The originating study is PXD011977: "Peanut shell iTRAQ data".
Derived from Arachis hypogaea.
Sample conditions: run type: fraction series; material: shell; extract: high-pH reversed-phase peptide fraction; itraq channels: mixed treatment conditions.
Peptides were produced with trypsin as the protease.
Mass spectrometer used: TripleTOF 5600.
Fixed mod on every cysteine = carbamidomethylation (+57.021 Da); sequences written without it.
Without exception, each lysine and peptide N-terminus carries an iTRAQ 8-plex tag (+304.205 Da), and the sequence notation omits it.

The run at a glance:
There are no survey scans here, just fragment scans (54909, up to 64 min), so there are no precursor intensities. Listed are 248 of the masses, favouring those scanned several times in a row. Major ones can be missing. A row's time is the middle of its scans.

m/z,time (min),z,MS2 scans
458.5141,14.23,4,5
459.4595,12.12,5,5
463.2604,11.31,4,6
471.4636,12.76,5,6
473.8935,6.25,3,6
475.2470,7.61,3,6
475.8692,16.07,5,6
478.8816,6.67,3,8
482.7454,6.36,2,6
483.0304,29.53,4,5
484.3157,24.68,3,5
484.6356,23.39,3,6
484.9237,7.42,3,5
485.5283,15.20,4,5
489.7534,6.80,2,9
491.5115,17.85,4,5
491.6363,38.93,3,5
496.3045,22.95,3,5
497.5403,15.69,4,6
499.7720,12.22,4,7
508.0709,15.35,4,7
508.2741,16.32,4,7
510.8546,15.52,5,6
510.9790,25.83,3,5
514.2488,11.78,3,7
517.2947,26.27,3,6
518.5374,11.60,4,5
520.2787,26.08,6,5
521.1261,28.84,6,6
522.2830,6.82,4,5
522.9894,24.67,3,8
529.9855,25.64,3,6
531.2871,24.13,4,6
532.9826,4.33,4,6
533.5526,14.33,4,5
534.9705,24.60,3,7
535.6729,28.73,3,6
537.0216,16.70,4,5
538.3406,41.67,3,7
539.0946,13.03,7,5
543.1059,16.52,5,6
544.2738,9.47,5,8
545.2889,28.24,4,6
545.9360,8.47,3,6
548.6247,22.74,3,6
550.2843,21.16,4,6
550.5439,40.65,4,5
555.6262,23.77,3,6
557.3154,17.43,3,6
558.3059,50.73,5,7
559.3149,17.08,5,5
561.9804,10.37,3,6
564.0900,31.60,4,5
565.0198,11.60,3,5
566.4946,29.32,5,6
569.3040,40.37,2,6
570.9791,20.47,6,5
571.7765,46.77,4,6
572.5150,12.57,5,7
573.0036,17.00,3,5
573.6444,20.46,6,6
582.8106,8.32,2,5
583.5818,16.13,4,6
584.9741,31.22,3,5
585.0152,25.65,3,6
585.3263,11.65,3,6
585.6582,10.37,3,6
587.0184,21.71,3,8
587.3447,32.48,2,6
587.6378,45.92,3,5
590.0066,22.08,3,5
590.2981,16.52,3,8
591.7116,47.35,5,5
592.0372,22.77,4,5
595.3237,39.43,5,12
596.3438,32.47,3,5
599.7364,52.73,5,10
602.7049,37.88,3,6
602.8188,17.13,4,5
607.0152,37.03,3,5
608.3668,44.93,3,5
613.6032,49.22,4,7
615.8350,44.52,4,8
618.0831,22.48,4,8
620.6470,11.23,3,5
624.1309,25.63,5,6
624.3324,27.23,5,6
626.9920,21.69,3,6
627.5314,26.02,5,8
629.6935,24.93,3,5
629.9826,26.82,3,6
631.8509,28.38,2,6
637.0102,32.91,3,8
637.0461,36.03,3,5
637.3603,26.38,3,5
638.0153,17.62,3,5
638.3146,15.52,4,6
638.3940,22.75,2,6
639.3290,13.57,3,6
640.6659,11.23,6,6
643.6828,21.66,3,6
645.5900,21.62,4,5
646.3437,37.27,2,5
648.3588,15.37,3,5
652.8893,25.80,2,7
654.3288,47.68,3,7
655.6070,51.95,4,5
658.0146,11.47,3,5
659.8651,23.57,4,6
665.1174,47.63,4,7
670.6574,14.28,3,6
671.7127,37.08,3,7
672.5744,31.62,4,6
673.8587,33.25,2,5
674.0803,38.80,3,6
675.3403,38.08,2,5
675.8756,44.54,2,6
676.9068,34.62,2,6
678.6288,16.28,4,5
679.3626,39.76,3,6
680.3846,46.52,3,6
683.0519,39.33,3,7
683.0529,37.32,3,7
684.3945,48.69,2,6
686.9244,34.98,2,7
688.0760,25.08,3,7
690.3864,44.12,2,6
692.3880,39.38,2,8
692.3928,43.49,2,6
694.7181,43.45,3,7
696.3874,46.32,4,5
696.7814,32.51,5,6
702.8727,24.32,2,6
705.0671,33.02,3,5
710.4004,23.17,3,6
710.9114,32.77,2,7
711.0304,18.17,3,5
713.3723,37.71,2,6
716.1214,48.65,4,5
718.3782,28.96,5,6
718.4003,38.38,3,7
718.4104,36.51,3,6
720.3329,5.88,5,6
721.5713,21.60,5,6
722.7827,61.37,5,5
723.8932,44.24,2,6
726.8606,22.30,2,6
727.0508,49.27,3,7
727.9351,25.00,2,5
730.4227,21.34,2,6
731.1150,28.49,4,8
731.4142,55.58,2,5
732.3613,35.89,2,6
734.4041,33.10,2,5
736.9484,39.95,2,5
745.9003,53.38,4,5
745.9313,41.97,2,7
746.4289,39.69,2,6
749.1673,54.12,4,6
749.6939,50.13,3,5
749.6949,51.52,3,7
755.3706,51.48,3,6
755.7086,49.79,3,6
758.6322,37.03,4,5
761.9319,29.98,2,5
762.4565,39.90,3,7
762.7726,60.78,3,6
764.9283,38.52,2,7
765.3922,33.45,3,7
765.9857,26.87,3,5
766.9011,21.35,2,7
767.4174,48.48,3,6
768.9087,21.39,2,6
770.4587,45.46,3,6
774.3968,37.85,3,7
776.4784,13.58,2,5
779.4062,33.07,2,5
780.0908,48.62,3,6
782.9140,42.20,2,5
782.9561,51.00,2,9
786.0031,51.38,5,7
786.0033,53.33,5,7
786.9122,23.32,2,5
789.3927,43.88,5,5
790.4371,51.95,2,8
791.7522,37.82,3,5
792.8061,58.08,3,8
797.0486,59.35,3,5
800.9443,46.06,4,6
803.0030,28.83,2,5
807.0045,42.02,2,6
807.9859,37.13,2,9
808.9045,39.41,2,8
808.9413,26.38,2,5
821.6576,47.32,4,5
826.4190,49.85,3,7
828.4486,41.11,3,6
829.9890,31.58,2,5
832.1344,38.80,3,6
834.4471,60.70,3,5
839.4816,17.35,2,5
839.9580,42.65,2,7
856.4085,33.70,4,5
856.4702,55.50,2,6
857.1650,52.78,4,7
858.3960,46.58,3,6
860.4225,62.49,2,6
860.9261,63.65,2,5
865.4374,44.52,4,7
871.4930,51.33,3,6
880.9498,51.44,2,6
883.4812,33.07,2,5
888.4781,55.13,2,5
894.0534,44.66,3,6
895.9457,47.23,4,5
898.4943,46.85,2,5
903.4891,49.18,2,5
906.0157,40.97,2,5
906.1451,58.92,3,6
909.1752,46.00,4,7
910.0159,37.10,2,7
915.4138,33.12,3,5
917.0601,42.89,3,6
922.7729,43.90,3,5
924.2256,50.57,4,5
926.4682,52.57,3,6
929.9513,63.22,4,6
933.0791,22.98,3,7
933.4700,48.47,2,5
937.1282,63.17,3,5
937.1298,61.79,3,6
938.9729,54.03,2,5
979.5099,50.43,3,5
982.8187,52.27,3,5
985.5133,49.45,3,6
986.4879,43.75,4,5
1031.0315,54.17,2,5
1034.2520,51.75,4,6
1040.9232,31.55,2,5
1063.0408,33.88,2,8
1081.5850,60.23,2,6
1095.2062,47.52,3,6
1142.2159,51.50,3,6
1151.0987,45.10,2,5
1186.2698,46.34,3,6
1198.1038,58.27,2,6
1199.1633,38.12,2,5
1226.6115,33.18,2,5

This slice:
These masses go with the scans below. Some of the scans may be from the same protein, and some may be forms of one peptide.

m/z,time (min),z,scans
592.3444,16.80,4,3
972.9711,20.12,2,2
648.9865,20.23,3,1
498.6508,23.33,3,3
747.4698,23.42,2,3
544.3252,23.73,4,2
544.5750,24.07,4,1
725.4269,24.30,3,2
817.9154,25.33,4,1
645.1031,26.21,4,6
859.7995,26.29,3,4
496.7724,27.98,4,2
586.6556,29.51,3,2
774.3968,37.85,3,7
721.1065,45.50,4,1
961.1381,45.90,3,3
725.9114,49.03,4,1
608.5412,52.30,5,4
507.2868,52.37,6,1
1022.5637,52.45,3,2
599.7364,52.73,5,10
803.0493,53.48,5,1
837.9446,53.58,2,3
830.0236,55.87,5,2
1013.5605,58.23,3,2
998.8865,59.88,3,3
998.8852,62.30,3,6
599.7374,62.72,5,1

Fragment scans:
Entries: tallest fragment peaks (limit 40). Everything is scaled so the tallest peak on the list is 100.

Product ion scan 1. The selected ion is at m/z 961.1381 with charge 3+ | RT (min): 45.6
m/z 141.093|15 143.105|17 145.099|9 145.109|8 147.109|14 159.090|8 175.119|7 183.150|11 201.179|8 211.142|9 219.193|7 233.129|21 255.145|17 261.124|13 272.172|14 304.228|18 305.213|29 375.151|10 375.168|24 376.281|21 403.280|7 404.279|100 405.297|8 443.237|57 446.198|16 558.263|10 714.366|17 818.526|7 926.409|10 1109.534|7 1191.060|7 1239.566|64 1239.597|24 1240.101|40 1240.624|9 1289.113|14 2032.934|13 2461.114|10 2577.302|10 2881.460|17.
Proposed peptide: VPYNAPLIQFSSWMGGDRDGNPR (90%)
From: phosphoenolpyruvate carboxylase (Ahy_A07g037253, A0A445CI83)
Marked peaks: 404.279 [b1], 443.237 [y4], 1240.101 [b20-NH3^2+], 305.213 [whole tag], 375.168 [PYN internal], 1239.597 [y22^2+], 233.129 [PY-CO internal], 714.366 [y6], 255.145 [y2-NH3], 272.172 [y2], 261.124 [PY internal], 926.409 [y9-NH3], 375.151 [WMG internal], 558.263 [y5], 159.090 [immonium W], 175.119 [y1], 1109.534 [y20^2+], 1191.060 [y21^2+]

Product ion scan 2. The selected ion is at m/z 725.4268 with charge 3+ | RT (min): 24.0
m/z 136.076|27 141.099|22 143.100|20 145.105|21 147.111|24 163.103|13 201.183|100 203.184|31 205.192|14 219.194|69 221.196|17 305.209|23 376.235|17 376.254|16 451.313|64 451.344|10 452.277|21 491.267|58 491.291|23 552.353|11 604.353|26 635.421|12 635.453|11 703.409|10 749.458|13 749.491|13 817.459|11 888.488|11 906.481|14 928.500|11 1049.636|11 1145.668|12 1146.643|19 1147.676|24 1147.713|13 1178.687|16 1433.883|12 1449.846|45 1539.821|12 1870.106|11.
Proposed peptide: KSPQEVFDALK (90%)
From: phosphoenolpyruvate carboxylase (Ahy_A07g037253, A0A445CI83)
Marked peaks: 451.313 [y1], 1178.687 [b5], 1049.636 [b4]

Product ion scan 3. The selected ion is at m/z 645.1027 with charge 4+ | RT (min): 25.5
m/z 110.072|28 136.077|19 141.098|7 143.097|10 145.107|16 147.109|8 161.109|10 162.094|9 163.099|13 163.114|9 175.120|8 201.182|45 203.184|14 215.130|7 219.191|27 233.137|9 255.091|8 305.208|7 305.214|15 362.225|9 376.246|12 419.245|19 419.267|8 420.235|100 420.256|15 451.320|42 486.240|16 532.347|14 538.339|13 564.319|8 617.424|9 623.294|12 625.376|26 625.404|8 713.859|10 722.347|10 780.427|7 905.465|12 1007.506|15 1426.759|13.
Proposed peptide: DPPYQHVGIDVNTLVSSK (90%)
From: Legume lectin domain-containing protein (Ahy_A09g041435, A0A445BCW5)
Marked peaks: 420.235 [b1], 451.320 [y1], 110.072 [immonium H], 625.376 [y3], 136.077 [immonium Y], 538.339 [y2], 905.465 [b5], 713.859 [b10^2+], 419.267 [y5^2+], 305.208 [whole tag]

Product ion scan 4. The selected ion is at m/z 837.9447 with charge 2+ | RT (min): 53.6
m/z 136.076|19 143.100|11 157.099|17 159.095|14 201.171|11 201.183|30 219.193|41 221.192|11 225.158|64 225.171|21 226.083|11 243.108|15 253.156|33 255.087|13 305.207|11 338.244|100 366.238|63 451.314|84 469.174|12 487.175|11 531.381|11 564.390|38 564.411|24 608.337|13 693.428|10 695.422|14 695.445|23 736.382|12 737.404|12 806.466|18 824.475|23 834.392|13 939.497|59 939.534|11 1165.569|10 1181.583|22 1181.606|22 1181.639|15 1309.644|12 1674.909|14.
Proposed peptide: no confident match

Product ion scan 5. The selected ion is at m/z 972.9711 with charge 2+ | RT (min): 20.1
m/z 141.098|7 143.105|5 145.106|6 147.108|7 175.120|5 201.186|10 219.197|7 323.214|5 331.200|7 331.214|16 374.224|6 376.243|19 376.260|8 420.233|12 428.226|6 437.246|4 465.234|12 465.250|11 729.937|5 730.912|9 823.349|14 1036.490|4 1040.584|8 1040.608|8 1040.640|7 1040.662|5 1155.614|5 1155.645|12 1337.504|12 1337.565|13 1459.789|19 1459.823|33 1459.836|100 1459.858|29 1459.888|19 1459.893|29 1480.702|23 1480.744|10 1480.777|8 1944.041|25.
Proposed peptide: CPAYINFGSQGN(+0.98)GVR (55%)
From: Late embryogenesis abundant protein LEA-2 subgroup domain-containing protein (Ahy_A02g005680, A0A445E7C9), if the peptide is right
Marked peaks: 1480.702 [y14], 331.214 [y3], 465.250 [b1], 428.226 [y4-H2O], 175.120 [y1], 1036.490 [y10], 437.246 [a1]

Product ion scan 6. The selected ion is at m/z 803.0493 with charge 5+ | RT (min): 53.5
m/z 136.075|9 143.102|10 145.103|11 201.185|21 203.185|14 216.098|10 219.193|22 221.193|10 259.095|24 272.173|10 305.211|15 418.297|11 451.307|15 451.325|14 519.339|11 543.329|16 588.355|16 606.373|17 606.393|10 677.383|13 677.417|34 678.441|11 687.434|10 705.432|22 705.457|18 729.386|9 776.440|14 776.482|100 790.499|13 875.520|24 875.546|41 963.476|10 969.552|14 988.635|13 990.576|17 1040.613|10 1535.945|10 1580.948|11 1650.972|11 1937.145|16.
Proposed peptide: TLSVAVINESGDINTITEVVDLKAELPEK via the M+1 peak (60%); else TLSVAVINESGDIN(+0.98)TITEVVDLKAELPEK (15%); else TLSVAVIN(+0.98)ESGDINTITEVVDLKAELPEK (10%)
Either deamidation, or the instrument picked a heavier isotope.
From: Legume lectin domain-containing protein (Ahy_A09g041435, A0A445BCW5)
Marked peaks, assuming the first: 776.482 [b5], 875.546 [b6], 677.417 [y3], 875.520 [y10^2+], 705.457 [b4], 606.373 [b3], 990.576 [y6], 588.355 [b3-H2O], 305.211 [whole tag], 451.325 [y1], 988.635 [b7], 790.499 [y4], 519.339 [b2], 1650.972 [y9], 687.434 [b4-H2O], 1535.945 [y8], 216.098 [NT internal]

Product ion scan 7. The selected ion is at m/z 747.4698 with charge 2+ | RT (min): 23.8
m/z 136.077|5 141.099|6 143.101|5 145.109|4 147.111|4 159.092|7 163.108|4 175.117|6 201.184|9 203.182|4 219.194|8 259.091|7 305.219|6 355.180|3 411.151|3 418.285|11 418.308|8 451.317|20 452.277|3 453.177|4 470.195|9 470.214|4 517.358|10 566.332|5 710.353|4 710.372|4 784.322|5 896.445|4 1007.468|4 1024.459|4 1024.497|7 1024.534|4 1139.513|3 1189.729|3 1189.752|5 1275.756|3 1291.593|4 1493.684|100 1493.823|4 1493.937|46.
Proposed peptide: LVCIPRK (45%); else LVVQLADK (15%)
Another sequence also explains some of the peaks.
Marked peaks, assuming the first: 1493.937 [parent], 451.317 [y1], 517.358 [b2]

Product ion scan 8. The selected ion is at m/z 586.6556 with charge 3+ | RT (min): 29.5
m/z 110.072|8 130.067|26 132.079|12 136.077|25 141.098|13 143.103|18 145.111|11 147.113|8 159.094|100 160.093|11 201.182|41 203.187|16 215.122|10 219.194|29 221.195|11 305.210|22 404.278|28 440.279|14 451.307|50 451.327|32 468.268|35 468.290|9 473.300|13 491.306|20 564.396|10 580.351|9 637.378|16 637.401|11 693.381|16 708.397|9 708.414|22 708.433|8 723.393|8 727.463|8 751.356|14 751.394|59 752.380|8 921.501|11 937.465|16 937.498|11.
Proposed peptide: VSMEWLAGEK (99%)
From: Protein MAINTENANCE OF PSII UNDER HIGH LIGHT 1 (Ahy_A08g040587, A0A445C0B7)
Marked peaks: 159.094 [immonium W], 751.394 [b4], 451.307 [y1], 404.278 [b1], 305.210 [whole tag], 708.414 [y4], 491.306 [b2], 637.378 [y3], 937.465 [b5], 473.300 [b2-H2O], 580.351 [y2], 723.393 [a4]

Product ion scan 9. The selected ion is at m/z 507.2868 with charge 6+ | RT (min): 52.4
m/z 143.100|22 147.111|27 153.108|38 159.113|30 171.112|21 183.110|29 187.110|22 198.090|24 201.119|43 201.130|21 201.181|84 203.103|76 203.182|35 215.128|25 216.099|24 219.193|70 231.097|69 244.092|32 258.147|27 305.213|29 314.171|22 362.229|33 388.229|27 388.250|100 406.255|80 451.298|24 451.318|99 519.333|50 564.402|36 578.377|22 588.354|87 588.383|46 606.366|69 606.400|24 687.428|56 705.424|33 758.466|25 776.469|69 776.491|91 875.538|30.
Proposed peptide: TLSVAVINESGDINTITEVVDLK (90%)
From: Legume lectin domain-containing protein (Ahy_A09g041435, A0A445BCW5)
Marked peaks: 451.318 [y1], 776.491 [b5], 588.354 [b3-H2O], 406.255 [b1], 606.366 [b3], 687.428 [b4-H2O], 519.333 [b2], 564.402 [y2], 875.538 [b6], 305.213 [whole tag], 758.466 [b5-H2O], 314.171 [VVD internal], 578.377 [a3]

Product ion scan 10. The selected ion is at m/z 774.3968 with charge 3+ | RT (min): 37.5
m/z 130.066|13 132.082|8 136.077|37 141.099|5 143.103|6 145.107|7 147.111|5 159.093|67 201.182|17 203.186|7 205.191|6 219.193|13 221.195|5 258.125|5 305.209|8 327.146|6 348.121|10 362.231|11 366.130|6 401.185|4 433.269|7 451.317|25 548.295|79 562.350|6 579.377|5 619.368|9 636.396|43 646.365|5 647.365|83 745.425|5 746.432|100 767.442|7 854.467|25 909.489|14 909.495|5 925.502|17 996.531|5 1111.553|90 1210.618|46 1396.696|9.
Proposed peptide: GADVVYSDVWASMGQK (99%)
From: ornithine carbamoyltransferase (Ahy_B06g086135, A0A444YWV9)
Marked peaks: 746.432 [b5], 1111.553 [b8], 647.365 [b4], 548.295 [b3], 159.093 [immonium W], 1210.618 [b9], 636.396 [y3], 136.077 [immonium Y], 854.467 [y5], 451.317 [y1], 925.502 [y6], 362.231 [b1], 1396.696 [b10], 619.368 [y3-NH3], 305.209 [whole tag], 433.269 [b2], 767.442 [y4], 366.130 [YSD internal], 562.350 [y2-NH3], 579.377 [y2], 909.495 [b6], 996.531 [b7]

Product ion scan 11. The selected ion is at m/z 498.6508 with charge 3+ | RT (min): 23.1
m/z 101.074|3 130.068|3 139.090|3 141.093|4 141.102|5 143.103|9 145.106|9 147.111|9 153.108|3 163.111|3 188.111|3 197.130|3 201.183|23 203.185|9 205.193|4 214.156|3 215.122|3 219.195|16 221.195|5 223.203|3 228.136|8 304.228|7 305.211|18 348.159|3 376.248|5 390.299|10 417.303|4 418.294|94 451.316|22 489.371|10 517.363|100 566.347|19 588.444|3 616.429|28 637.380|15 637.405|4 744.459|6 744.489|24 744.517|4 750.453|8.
Proposed peptide: LVVQLADK (99%)
From: ornithine carbamoyltransferase (Ahy_B06g086135, A0A444YWV9)
Marked peaks: 517.363 [b2], 418.294 [b1], 616.429 [b3], 744.489 [b4], 451.316 [y1], 566.347 [y2], 305.211 [whole tag], 637.380 [y3], 489.371 [a2], 390.299 [a1]

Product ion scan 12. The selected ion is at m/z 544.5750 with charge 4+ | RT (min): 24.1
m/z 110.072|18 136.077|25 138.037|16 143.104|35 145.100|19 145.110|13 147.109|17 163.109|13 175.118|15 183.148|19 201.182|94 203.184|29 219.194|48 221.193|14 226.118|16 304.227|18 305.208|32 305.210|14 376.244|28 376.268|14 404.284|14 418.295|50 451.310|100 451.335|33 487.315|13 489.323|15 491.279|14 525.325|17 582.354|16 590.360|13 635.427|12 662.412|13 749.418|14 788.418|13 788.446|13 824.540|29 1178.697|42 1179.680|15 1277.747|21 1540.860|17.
Proposed peptide: KSPQEVFDALK via the M+1 peak (99%)
From: phosphoenolpyruvate carboxylase (Ahy_A07g037253, A0A445CI83)
Marked peaks: 451.310 [y1], 1178.697 [b5], 305.208 [whole tag], 824.540 [b2], 1277.747 [b6], 525.325 [b4^2+], 635.427 [y3]

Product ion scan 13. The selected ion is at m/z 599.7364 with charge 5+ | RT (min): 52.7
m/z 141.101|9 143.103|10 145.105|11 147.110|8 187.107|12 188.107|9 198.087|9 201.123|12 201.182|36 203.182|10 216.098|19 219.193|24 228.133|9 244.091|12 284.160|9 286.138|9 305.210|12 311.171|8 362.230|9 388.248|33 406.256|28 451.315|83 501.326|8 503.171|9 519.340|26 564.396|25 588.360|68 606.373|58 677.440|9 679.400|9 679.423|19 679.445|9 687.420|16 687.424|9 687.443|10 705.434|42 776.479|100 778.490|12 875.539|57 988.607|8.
Proposed peptide: TLSVAVINESGDINTIADVVDLK (90%)
From: a variant or close relative of Legume lectin domain-containing protein (Ahy_A09g041435, A0A445BCW5)
Marked peaks: 776.479 [b5], 451.315 [y1], 588.360 [b3-H2O], 606.373 [b3], 875.539 [b6], 705.434 [b4], 406.256 [b1], 519.340 [b2], 564.396 [y2], 679.423 [y3], 216.098 [NT internal], 244.091 [NE internal], 187.107 [SV internal], 201.123 [LS internal], 305.210 [whole tag], 778.490 [y4], 198.087 [NT-H2O internal], 677.440 [a4], 228.133 [IN internal], 687.424 [b4-H2O], 286.138 [GDI internal], 501.326 [b2-H2O]

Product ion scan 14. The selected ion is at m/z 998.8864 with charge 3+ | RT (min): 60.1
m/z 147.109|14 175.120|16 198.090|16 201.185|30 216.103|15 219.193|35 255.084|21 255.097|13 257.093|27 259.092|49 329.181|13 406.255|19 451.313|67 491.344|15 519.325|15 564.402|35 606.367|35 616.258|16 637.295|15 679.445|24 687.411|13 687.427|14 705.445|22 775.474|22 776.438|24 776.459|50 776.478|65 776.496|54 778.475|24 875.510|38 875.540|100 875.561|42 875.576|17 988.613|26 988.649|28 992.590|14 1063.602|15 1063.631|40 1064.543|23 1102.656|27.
The same neutral mass as scan 13, in a different charge state, but 7 min later. The peaks in common include scan 13's b1, b3, b4, b5, b6, y1 and y2.
Proposed peptide: TLSVAVINESGDINTIADVVDLK (99%)
From: a variant or close relative of Legume lectin domain-containing protein (Ahy_A09g041435, A0A445BCW5)
Marked peaks: 875.540 [b6], 451.313 [y1], 776.478 [b5], 1063.631 [y7], 606.367 [b3], 564.402 [y2], 988.649 [b7], 1102.656 [b8], 705.445 [b4], 406.255 [b1], 491.344 [a2], 687.427 [b4-H2O], 992.590 [y6], 329.181 [INT internal], 687.411 [y10-H2O^2+]

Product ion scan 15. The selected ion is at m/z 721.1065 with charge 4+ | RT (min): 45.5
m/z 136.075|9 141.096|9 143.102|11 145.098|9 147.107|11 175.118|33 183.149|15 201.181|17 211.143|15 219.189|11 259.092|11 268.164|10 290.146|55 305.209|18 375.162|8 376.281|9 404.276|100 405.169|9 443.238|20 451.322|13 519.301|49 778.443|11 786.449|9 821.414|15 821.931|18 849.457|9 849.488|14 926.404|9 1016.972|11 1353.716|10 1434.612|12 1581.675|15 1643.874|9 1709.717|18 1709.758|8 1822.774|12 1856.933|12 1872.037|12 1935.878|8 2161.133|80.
Same neutral mass as scan 1, at another charge and at about the same time. The peaks in common include that scan's b1, y1 and y4.
Proposed peptide: VPYNAPLIQFSSWMGGDRDGNPR (90%)
From: phosphoenolpyruvate carboxylase (Ahy_A07g037253, A0A445CI83)
Marked peaks: 404.276 [b1], 175.118 [y1], 443.238 [y4], 305.209 [whole tag], 1581.675 [y14], 849.488 [b5], 1434.612 [y13], 778.443 [b4], 1016.972 [y18^2+], 136.075 [immonium Y], 376.281 [a1], 926.404 [y9-NH3], 1709.758 [y15], 375.162 [PYN internal], 1935.878 [y17]

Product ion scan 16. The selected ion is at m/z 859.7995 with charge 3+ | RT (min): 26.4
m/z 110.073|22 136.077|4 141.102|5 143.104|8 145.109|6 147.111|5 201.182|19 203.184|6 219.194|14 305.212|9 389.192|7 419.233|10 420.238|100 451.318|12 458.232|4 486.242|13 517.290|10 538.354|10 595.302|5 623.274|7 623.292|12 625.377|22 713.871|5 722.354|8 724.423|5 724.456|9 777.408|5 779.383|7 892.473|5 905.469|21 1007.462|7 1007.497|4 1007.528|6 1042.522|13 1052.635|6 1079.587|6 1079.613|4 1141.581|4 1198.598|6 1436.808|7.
The same neutral mass as scan 3, in a different charge state. Shared peaks include that scan's b1, b5, b10^2+, y1 and y3.
Proposed peptide: DPPYQHVGIDVNTLVSSK (99%)
From: Legume lectin domain-containing protein (Ahy_A09g041435, A0A445BCW5)
Marked peaks: 420.238 [b1], 625.377 [y3], 110.073 [immonium H], 905.469 [b5], 1042.522 [b6], 623.292 [PPYQH internal], 451.318 [y1], 517.290 [b2], 538.354 [y2], 305.212 [whole tag], 724.456 [y4], 1436.808 [y11], 1198.598 [b8], 1079.587 [y17^2+], 1052.635 [y7], 713.871 [b10^2+], 777.408 [b4], 1141.581 [b7], 136.077 [immonium Y]

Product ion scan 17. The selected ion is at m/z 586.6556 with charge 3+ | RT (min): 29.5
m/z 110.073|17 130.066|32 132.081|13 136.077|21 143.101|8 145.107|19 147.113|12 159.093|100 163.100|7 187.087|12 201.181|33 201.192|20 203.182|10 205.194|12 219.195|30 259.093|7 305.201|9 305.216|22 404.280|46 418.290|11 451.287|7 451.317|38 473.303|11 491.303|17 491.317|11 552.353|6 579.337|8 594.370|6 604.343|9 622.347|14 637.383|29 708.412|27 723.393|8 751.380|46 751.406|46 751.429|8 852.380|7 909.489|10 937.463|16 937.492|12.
The same precursor as scan 8 and at about the same time. Shared peaks include scan 8's b1, b2, b4, b5, y1, y3 and y4.
Proposed peptide: VSMEWLAGEK (99%)
From: Protein MAINTENANCE OF PSII UNDER HIGH LIGHT 1 (Ahy_A08g040587, A0A445C0B7)
Marked peaks: 159.093 [immonium W], 404.280 [b1], 751.406 [b4], 451.317 [y1], 637.383 [y3], 708.412 [y4], 937.463 [b5], 622.347 [b3], 491.317 [b2], 473.303 [b2-H2O], 604.343 [b3-H2O], 594.370 [a3]

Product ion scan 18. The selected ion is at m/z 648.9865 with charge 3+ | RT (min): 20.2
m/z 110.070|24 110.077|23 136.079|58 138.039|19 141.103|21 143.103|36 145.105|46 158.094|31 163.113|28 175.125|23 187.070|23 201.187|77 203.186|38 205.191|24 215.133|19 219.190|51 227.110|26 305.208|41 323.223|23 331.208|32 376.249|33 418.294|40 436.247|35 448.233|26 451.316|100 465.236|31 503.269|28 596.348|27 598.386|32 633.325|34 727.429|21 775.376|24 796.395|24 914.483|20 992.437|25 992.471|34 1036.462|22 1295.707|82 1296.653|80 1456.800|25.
Proposed peptide: CPAYINFGSQGN(+0.98)GVR (35%)
From: Late embryogenesis abundant protein LEA-2 subgroup domain-containing protein (Ahy_A02g005680, A0A445E7C9), if the peptide is right
Marked peaks: 1296.653 [b9-H2O], 305.208 [whole tag], 633.325 [b3], 331.208 [y3], 465.236 [b1], 158.094 [y1-NH3], 796.395 [b4], 775.376 [y8], 1036.462 [y10]

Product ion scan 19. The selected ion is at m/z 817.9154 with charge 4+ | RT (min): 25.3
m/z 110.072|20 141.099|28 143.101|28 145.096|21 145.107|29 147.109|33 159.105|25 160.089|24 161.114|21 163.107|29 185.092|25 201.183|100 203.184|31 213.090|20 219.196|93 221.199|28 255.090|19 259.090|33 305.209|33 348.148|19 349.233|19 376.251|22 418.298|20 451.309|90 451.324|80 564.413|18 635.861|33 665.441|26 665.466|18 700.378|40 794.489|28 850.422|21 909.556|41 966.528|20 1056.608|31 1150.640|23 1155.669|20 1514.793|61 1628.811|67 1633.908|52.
Proposed peptide: KGDFVDEN(+0.98)NATTESDIEETLK (60%); else KGDFVDENN(+0.98)ATTESDIEETLK (25%)
Positional isomers that this scan does not fully resolve.
From: phosphoenolpyruvate carboxylase (Ahy_A07g037253, A0A445CI83)
Marked peaks, assuming the first: 451.324 [y1], 1628.811 [b9], 1514.793 [b8], 909.556 [b3], 700.378 [b7^2+], 305.209 [whole tag], 635.861 [b6^2+], 1056.608 [b4], 794.489 [y4], 665.441 [y3], 850.422 [b10^2+], 1155.669 [b5], 564.413 [y2]

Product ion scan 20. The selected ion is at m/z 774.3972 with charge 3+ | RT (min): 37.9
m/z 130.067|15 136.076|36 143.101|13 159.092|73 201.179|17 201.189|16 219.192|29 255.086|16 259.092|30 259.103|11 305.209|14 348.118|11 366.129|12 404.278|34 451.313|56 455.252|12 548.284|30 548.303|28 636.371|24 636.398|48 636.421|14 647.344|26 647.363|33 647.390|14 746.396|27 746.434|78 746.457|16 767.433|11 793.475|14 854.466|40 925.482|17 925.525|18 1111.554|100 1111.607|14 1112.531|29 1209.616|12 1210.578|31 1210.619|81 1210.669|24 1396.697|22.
Same precursor as scan 10 and at about the same time. Shared peaks include that scan's b5, b8, b9, b10, y1, y3, y4 and y5.
Proposed peptide: GADVVYSDVWASMGQK (99%)
From: ornithine carbamoyltransferase (Ahy_B06g086135, A0A444YWV9)
Marked peaks: 1111.554 [b8], 1210.619 [b9], 746.434 [b5], 159.092 [immonium W], 451.313 [y1], 636.398 [y3], 854.466 [y5], 136.076 [immonium Y], 647.363 [b4], 548.303 [b3], 1210.669 [y8], 1396.697 [b10], 925.525 [y6], 305.209 [whole tag], 1111.607 [y7], 366.129 [YSD internal], 348.118 [YSD-H2O internal], 767.433 [y4]

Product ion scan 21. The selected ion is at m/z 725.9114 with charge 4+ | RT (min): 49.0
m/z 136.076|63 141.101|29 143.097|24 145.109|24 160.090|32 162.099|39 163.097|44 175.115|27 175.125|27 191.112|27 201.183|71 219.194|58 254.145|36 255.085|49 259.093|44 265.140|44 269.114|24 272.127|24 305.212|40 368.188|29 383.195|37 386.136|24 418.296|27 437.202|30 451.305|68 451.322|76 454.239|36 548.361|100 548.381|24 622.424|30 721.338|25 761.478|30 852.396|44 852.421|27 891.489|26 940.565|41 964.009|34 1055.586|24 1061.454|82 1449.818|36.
Proposed peptide: MTEDAISKLEEALVVNPK via the M+1 peak (80%)
From: Mitochondrial import receptor subunit TOM20 (Ahy_B10g106081, A0A444X9R9), if the peptide is right
Marked peaks: 548.361 [y2], 451.322 [y1], 852.396 [b5], 305.212 [whole tag], 964.009 [b12^2+], 761.478 [y4]

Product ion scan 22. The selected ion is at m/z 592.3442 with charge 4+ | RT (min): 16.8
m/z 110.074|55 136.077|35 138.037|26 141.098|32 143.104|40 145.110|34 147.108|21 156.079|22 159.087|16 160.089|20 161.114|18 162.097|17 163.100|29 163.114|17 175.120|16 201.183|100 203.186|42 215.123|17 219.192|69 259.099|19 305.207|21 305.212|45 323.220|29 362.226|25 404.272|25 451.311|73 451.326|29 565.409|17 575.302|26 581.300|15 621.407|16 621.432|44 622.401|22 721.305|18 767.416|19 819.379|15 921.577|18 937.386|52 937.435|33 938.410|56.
Proposed peptide: unknown

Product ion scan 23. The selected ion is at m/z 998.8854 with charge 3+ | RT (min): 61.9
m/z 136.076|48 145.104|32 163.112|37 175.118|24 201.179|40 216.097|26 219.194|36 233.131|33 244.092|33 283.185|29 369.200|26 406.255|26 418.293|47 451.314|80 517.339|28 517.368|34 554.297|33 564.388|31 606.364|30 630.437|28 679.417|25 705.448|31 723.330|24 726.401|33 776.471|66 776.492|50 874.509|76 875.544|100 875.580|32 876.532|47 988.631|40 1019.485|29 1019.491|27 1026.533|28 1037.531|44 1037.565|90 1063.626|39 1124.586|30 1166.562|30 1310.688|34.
The same precursor as scan 14, but 2 min later. The peaks in common include scan 14's b3, b4, b5, b6, b7, y1, y2 and y7.
Proposed peptide: TLSVAVINESGDINTIADVVDLK (90%)
From: a variant or close relative of Legume lectin domain-containing protein (Ahy_A09g041435, A0A445BCW5)
Marked peaks: 875.544 [b6], 451.314 [y1], 776.492 [b5], 988.631 [b7], 1063.626 [y7], 705.448 [b4], 564.388 [y2], 606.364 [b3], 406.255 [b1], 679.417 [y3]

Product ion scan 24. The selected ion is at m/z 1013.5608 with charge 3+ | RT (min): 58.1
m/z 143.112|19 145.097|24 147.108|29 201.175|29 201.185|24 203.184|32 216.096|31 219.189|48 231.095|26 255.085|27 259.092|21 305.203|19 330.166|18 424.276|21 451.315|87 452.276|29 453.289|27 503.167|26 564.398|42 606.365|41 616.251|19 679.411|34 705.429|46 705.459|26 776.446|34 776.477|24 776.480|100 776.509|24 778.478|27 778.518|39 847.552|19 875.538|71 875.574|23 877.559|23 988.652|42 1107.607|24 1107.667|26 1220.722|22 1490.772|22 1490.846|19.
The same neutral mass as scan 9, in a different charge state, but 6 min later. Shared peaks include that scan's b3, b5, b6, y1 and y2.
Proposed peptide: TLSVAVINESGDINTITEVVDLK (90%)
From: Legume lectin domain-containing protein (Ahy_A09g041435, A0A445BCW5)
Marked peaks: 776.480 [b5], 451.315 [y1], 875.538 [b6], 705.429 [b4], 564.398 [y2], 988.652 [b7], 606.365 [b3], 679.411 [y3], 778.478 [y4], 1107.667 [y7], 877.559 [y5], 1490.772 [b12], 1220.722 [y8], 847.552 [a6], 330.166 [TEV internal]

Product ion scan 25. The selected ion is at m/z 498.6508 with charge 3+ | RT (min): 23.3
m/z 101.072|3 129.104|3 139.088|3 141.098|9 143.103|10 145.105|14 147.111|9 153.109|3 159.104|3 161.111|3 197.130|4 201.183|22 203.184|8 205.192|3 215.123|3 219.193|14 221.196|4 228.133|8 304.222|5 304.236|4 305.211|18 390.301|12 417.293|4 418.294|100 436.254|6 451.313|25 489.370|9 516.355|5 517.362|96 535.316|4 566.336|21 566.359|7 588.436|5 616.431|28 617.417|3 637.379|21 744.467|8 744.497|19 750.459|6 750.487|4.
The same precursor as scan 11 and at about the same time. Shared peaks include scan 11's b1, b2, b3, b4, y1, y2 and y3.
Proposed peptide: LVVQLADK (99%)
From: ornithine carbamoyltransferase (Ahy_B06g086135, A0A444YWV9)
Marked peaks: 418.294 [b1], 517.362 [b2], 616.431 [b3], 451.313 [y1], 566.336 [y2], 637.379 [y3], 744.497 [b4], 305.211 [whole tag], 390.301 [a1], 489.370 [a2], 228.133 [VQ internal], 750.459 [y4], 588.436 [a3]

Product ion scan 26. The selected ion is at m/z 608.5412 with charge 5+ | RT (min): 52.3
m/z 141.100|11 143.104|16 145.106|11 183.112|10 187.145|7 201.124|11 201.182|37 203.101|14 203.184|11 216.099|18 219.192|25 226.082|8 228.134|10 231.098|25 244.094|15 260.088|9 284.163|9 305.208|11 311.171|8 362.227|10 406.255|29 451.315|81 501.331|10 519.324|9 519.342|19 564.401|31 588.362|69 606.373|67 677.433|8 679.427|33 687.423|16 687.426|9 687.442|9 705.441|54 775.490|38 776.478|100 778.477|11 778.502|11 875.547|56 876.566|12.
Same neutral mass as scan 9, in a different charge state and at about the same time. Recurring here: scan 9's b1, b2, b3, b5, b6, y1 and y2.
Proposed peptide: TLSVAVINESGDINTITEVVDLK (90%)
From: Legume lectin domain-containing protein (Ahy_A09g041435, A0A445BCW5)
Marked peaks: 776.478 [b5], 451.315 [y1], 588.362 [b3-H2O], 606.373 [b3], 875.547 [b6], 705.441 [b4], 679.427 [y3], 564.401 [y2], 406.255 [b1], 231.098 [TE internal], 519.342 [b2], 216.099 [NT internal], 244.094 [NE internal], 203.101 [TE-CO internal], 201.124 [LS internal], 183.112 [LS-H2O internal], 228.134 [IN internal], 501.331 [b2-H2O], 260.088 [SGD internal], 226.082 [NE-H2O internal]

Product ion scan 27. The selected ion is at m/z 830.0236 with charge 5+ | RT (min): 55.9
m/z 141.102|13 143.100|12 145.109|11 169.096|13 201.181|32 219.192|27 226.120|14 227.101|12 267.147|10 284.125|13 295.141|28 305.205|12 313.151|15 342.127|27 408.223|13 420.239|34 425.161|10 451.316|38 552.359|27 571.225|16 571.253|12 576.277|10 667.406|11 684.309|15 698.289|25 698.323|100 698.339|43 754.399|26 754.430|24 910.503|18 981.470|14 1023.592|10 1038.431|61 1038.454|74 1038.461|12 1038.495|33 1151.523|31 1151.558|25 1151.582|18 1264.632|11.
Proposed peptide: DYDPADGIIFFIAPEDTQIPAGSIGGGTLGVSDTK (90%)
From: Legume lectin domain-containing protein (Ahy_A09g041435, A0A445BCW5)
Marked peaks: 698.323 [b3], 451.316 [y1], 420.239 [b1], 552.359 [y2], 342.127 [PED internal], 1151.558 [b8], 754.430 [y4], 910.503 [y6], 313.151 [PAGS internal], 408.223 [IFF internal], 284.125 [DPA internal], 1038.461 [b7], 1264.632 [b9], 1023.592 [y7]

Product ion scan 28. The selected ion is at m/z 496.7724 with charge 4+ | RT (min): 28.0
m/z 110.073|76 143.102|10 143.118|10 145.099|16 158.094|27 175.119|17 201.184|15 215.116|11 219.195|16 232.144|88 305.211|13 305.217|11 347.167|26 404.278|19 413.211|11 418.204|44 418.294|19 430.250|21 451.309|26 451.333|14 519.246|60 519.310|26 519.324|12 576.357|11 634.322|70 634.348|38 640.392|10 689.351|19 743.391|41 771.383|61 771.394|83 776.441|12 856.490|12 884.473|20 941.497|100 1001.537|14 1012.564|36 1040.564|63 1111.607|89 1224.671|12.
Proposed peptide: VDDHIGVAIAGLTADGR (99%)
From: ornithine carbamoyltransferase (Ahy_B06g086135, A0A444YWV9)
Marked peaks: 941.497 [b6], 1111.607 [b8], 232.144 [y2], 771.394 [b4], 110.073 [immonium H], 1040.564 [b7], 519.246 [y5], 418.204 [y4], 158.094 [y1-NH3], 519.310 [b2], 347.167 [y3], 884.473 [b5], 689.351 [y7], 404.278 [b1], 175.119 [y1], 305.211 [whole tag], 1224.671 [b9], 215.116 [y2-NH3]

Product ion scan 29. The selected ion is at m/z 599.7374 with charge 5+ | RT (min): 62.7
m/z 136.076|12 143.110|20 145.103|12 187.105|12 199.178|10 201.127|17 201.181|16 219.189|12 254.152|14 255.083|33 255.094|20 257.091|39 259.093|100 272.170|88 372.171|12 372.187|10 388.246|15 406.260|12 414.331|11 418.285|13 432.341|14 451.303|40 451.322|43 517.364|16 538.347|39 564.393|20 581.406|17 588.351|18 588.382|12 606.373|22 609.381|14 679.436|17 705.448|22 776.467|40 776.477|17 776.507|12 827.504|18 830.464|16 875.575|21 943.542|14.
Same precursor as scan 13, but 10 min later. Shared peaks include that scan's b1, b3, b4, b5, y1, y2 and y3.
Proposed peptide: TLSVAVINESGDINTIADVVDLK (90%)
From: a variant or close relative of Legume lectin domain-containing protein (Ahy_A09g041435, A0A445BCW5)
Marked peaks: 451.322 [y1], 606.373 [b3], 705.448 [b4], 564.393 [y2], 679.436 [y3], 776.477 [b5], 830.464 [y13-NH3^2+], 406.260 [b1]

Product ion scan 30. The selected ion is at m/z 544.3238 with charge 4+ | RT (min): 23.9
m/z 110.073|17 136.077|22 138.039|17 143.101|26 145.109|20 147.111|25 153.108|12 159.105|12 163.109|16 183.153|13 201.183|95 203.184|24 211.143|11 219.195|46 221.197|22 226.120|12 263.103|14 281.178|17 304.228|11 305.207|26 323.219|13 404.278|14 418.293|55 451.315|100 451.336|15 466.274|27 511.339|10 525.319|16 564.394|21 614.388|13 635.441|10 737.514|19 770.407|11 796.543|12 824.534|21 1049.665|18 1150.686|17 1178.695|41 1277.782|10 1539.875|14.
Proposed peptide: KSPQEVFDALK (99%)
From: phosphoenolpyruvate carboxylase (Ahy_A07g037253, A0A445CI83)
Marked peaks: 451.315 [y1], 1178.695 [b5], 564.394 [y2], 824.534 [b2], 737.514 [b1], 1049.665 [b4], 1539.875 [b8], 796.543 [a2], 635.441 [y3], 1277.782 [b6]

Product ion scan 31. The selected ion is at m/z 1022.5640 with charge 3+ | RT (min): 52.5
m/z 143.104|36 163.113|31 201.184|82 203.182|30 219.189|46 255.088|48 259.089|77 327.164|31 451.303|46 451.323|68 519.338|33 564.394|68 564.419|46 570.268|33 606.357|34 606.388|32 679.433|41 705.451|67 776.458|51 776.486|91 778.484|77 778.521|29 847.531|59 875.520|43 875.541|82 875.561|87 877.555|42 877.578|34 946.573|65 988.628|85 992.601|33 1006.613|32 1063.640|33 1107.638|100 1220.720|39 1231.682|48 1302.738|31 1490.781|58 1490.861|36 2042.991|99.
Relative to scan 13, the neutral mass is about 71.02 Da heavier. Recurring here: scan 13's b2, b3, b4, b5 and b6.
Proposed peptide: TLSVAVINESGDINTIADVVDLKA (90%)
From: a variant or close relative of Legume lectin domain-containing protein (Ahy_A09g041435, A0A445BCW5)
Marked peaks: 776.486 [b5], 988.628 [b7], 875.541 [b6], 705.451 [b4], 1490.781 [b12], 1063.640 [y7], 519.338 [b2], 606.388 [b3]

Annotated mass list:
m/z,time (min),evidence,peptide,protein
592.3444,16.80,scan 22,unknown,-
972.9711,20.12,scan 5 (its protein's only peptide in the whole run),CPAYINFGSQGN(+0.98)GVR (uncertain),"Late embryogenesis abundant protein LEA-2 subgroup domain-containing protein (A0A445E7C9), if the peptide is right (rests on one peptide)"
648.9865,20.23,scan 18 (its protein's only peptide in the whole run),CPAYINFGSQGN(+0.98)GVR (only a guess),"Late embryogenesis abundant protein LEA-2 subgroup domain-containing protein (A0A445E7C9), if the peptide is right (rests on one peptide)"
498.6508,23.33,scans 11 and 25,LVVQLADK,ornithine carbamoyltransferase (A0A444YWV9)
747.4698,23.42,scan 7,LVCIPRK (only a guess),-
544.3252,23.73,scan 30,KSPQEVFDALK,phosphoenolpyruvate carboxylase (A0A445CI83)
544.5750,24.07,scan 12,KSPQEVFDALK via the M+1 peak,phosphoenolpyruvate carboxylase (A0A445CI83)
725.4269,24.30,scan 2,KSPQEVFDALK,phosphoenolpyruvate carboxylase (A0A445CI83)
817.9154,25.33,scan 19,KGDFVDEN(+0.98)NATTESDIEETLK (site uncertain),phosphoenolpyruvate carboxylase (A0A445CI83)
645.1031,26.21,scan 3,DPPYQHVGIDVNTLVSSK,Legume lectin domain-containing protein (A0A445BCW5)
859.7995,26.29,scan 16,DPPYQHVGIDVNTLVSSK,Legume lectin domain-containing protein (A0A445BCW5)
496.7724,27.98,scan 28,VDDHIGVAIAGLTADGR,ornithine carbamoyltransferase (A0A444YWV9)
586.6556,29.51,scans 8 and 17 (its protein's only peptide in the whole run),VSMEWLAGEK,Protein MAINTENANCE OF PSII UNDER HIGH LIGHT 1 (A0A445C0B7) (rests on one peptide)
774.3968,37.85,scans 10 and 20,GADVVYSDVWASMGQK,ornithine carbamoyltransferase (A0A444YWV9)
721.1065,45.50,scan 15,VPYNAPLIQFSSWMGGDRDGNPR,phosphoenolpyruvate carboxylase (A0A445CI83)
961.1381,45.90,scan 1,VPYNAPLIQFSSWMGGDRDGNPR,phosphoenolpyruvate carboxylase (A0A445CI83)
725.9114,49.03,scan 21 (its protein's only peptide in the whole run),MTEDAISKLEEALVVNPK via the M+1 peak (uncertain),"Mitochondrial import receptor subunit TOM20 (A0A444X9R9), if the peptide is right (rests on one peptide)"
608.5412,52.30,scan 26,TLSVAVINESGDINTITEVVDLK,Legume lectin domain-containing protein (A0A445BCW5)
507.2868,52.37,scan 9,TLSVAVINESGDINTITEVVDLK,Legume lectin domain-containing protein (A0A445BCW5)
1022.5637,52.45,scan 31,TLSVAVINESGDINTIADVVDLKA,a variant or close relative of Legume lectin domain-containing protein (A0A445BCW5)
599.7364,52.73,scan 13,TLSVAVINESGDINTIADVVDLK,a variant or close relative of Legume lectin domain-containing protein (A0A445BCW5)
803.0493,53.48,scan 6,TLSVAVINESGDINTITEVVDLKAELPEK via the M+1 peak (uncertain),Legume lectin domain-containing protein (A0A445BCW5)
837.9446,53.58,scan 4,unknown,-
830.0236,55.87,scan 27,DYDPADGIIFFIAPEDTQIPAGSIGGGTLGVSDTK,Legume lectin domain-containing protein (A0A445BCW5)
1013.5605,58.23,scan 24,TLSVAVINESGDINTITEVVDLK,Legume lectin domain-containing protein (A0A445BCW5)
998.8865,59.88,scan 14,TLSVAVINESGDINTIADVVDLK,a variant or close relative of Legume lectin domain-containing protein (A0A445BCW5)
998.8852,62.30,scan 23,TLSVAVINESGDINTIADVVDLK,a variant or close relative of Legume lectin domain-containing protein (A0A445BCW5)
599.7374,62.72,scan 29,TLSVAVINESGDINTIADVVDLK,a variant or close relative of Legume lectin domain-containing protein (A0A445BCW5)

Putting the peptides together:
- Scans 1, 2, 12, 15, 19 and 30: 3 peptides of phosphoenolpyruvate carboxylase (Ahy_A07g037253, A0A445CI83). These scans cover residues 123-143, 151-161 and 294-316 of its 992 residues.
- Scans 3, 6, 9, 13, 14, 16, 23, 24, 26, 27, 29 and 31: 6 peptides of Legume lectin domain-containing protein (Ahy_A09g041435, A0A445BCW5) or of its close relatives.
- Scans 10, 11, 20, 25 and 28: 3 peptides of ornithine carbamoyltransferase (Ahy_B06g086135, A0A444YWV9). These scans cover residues 349-364, 501-517 and 543-550 of its 714 residues.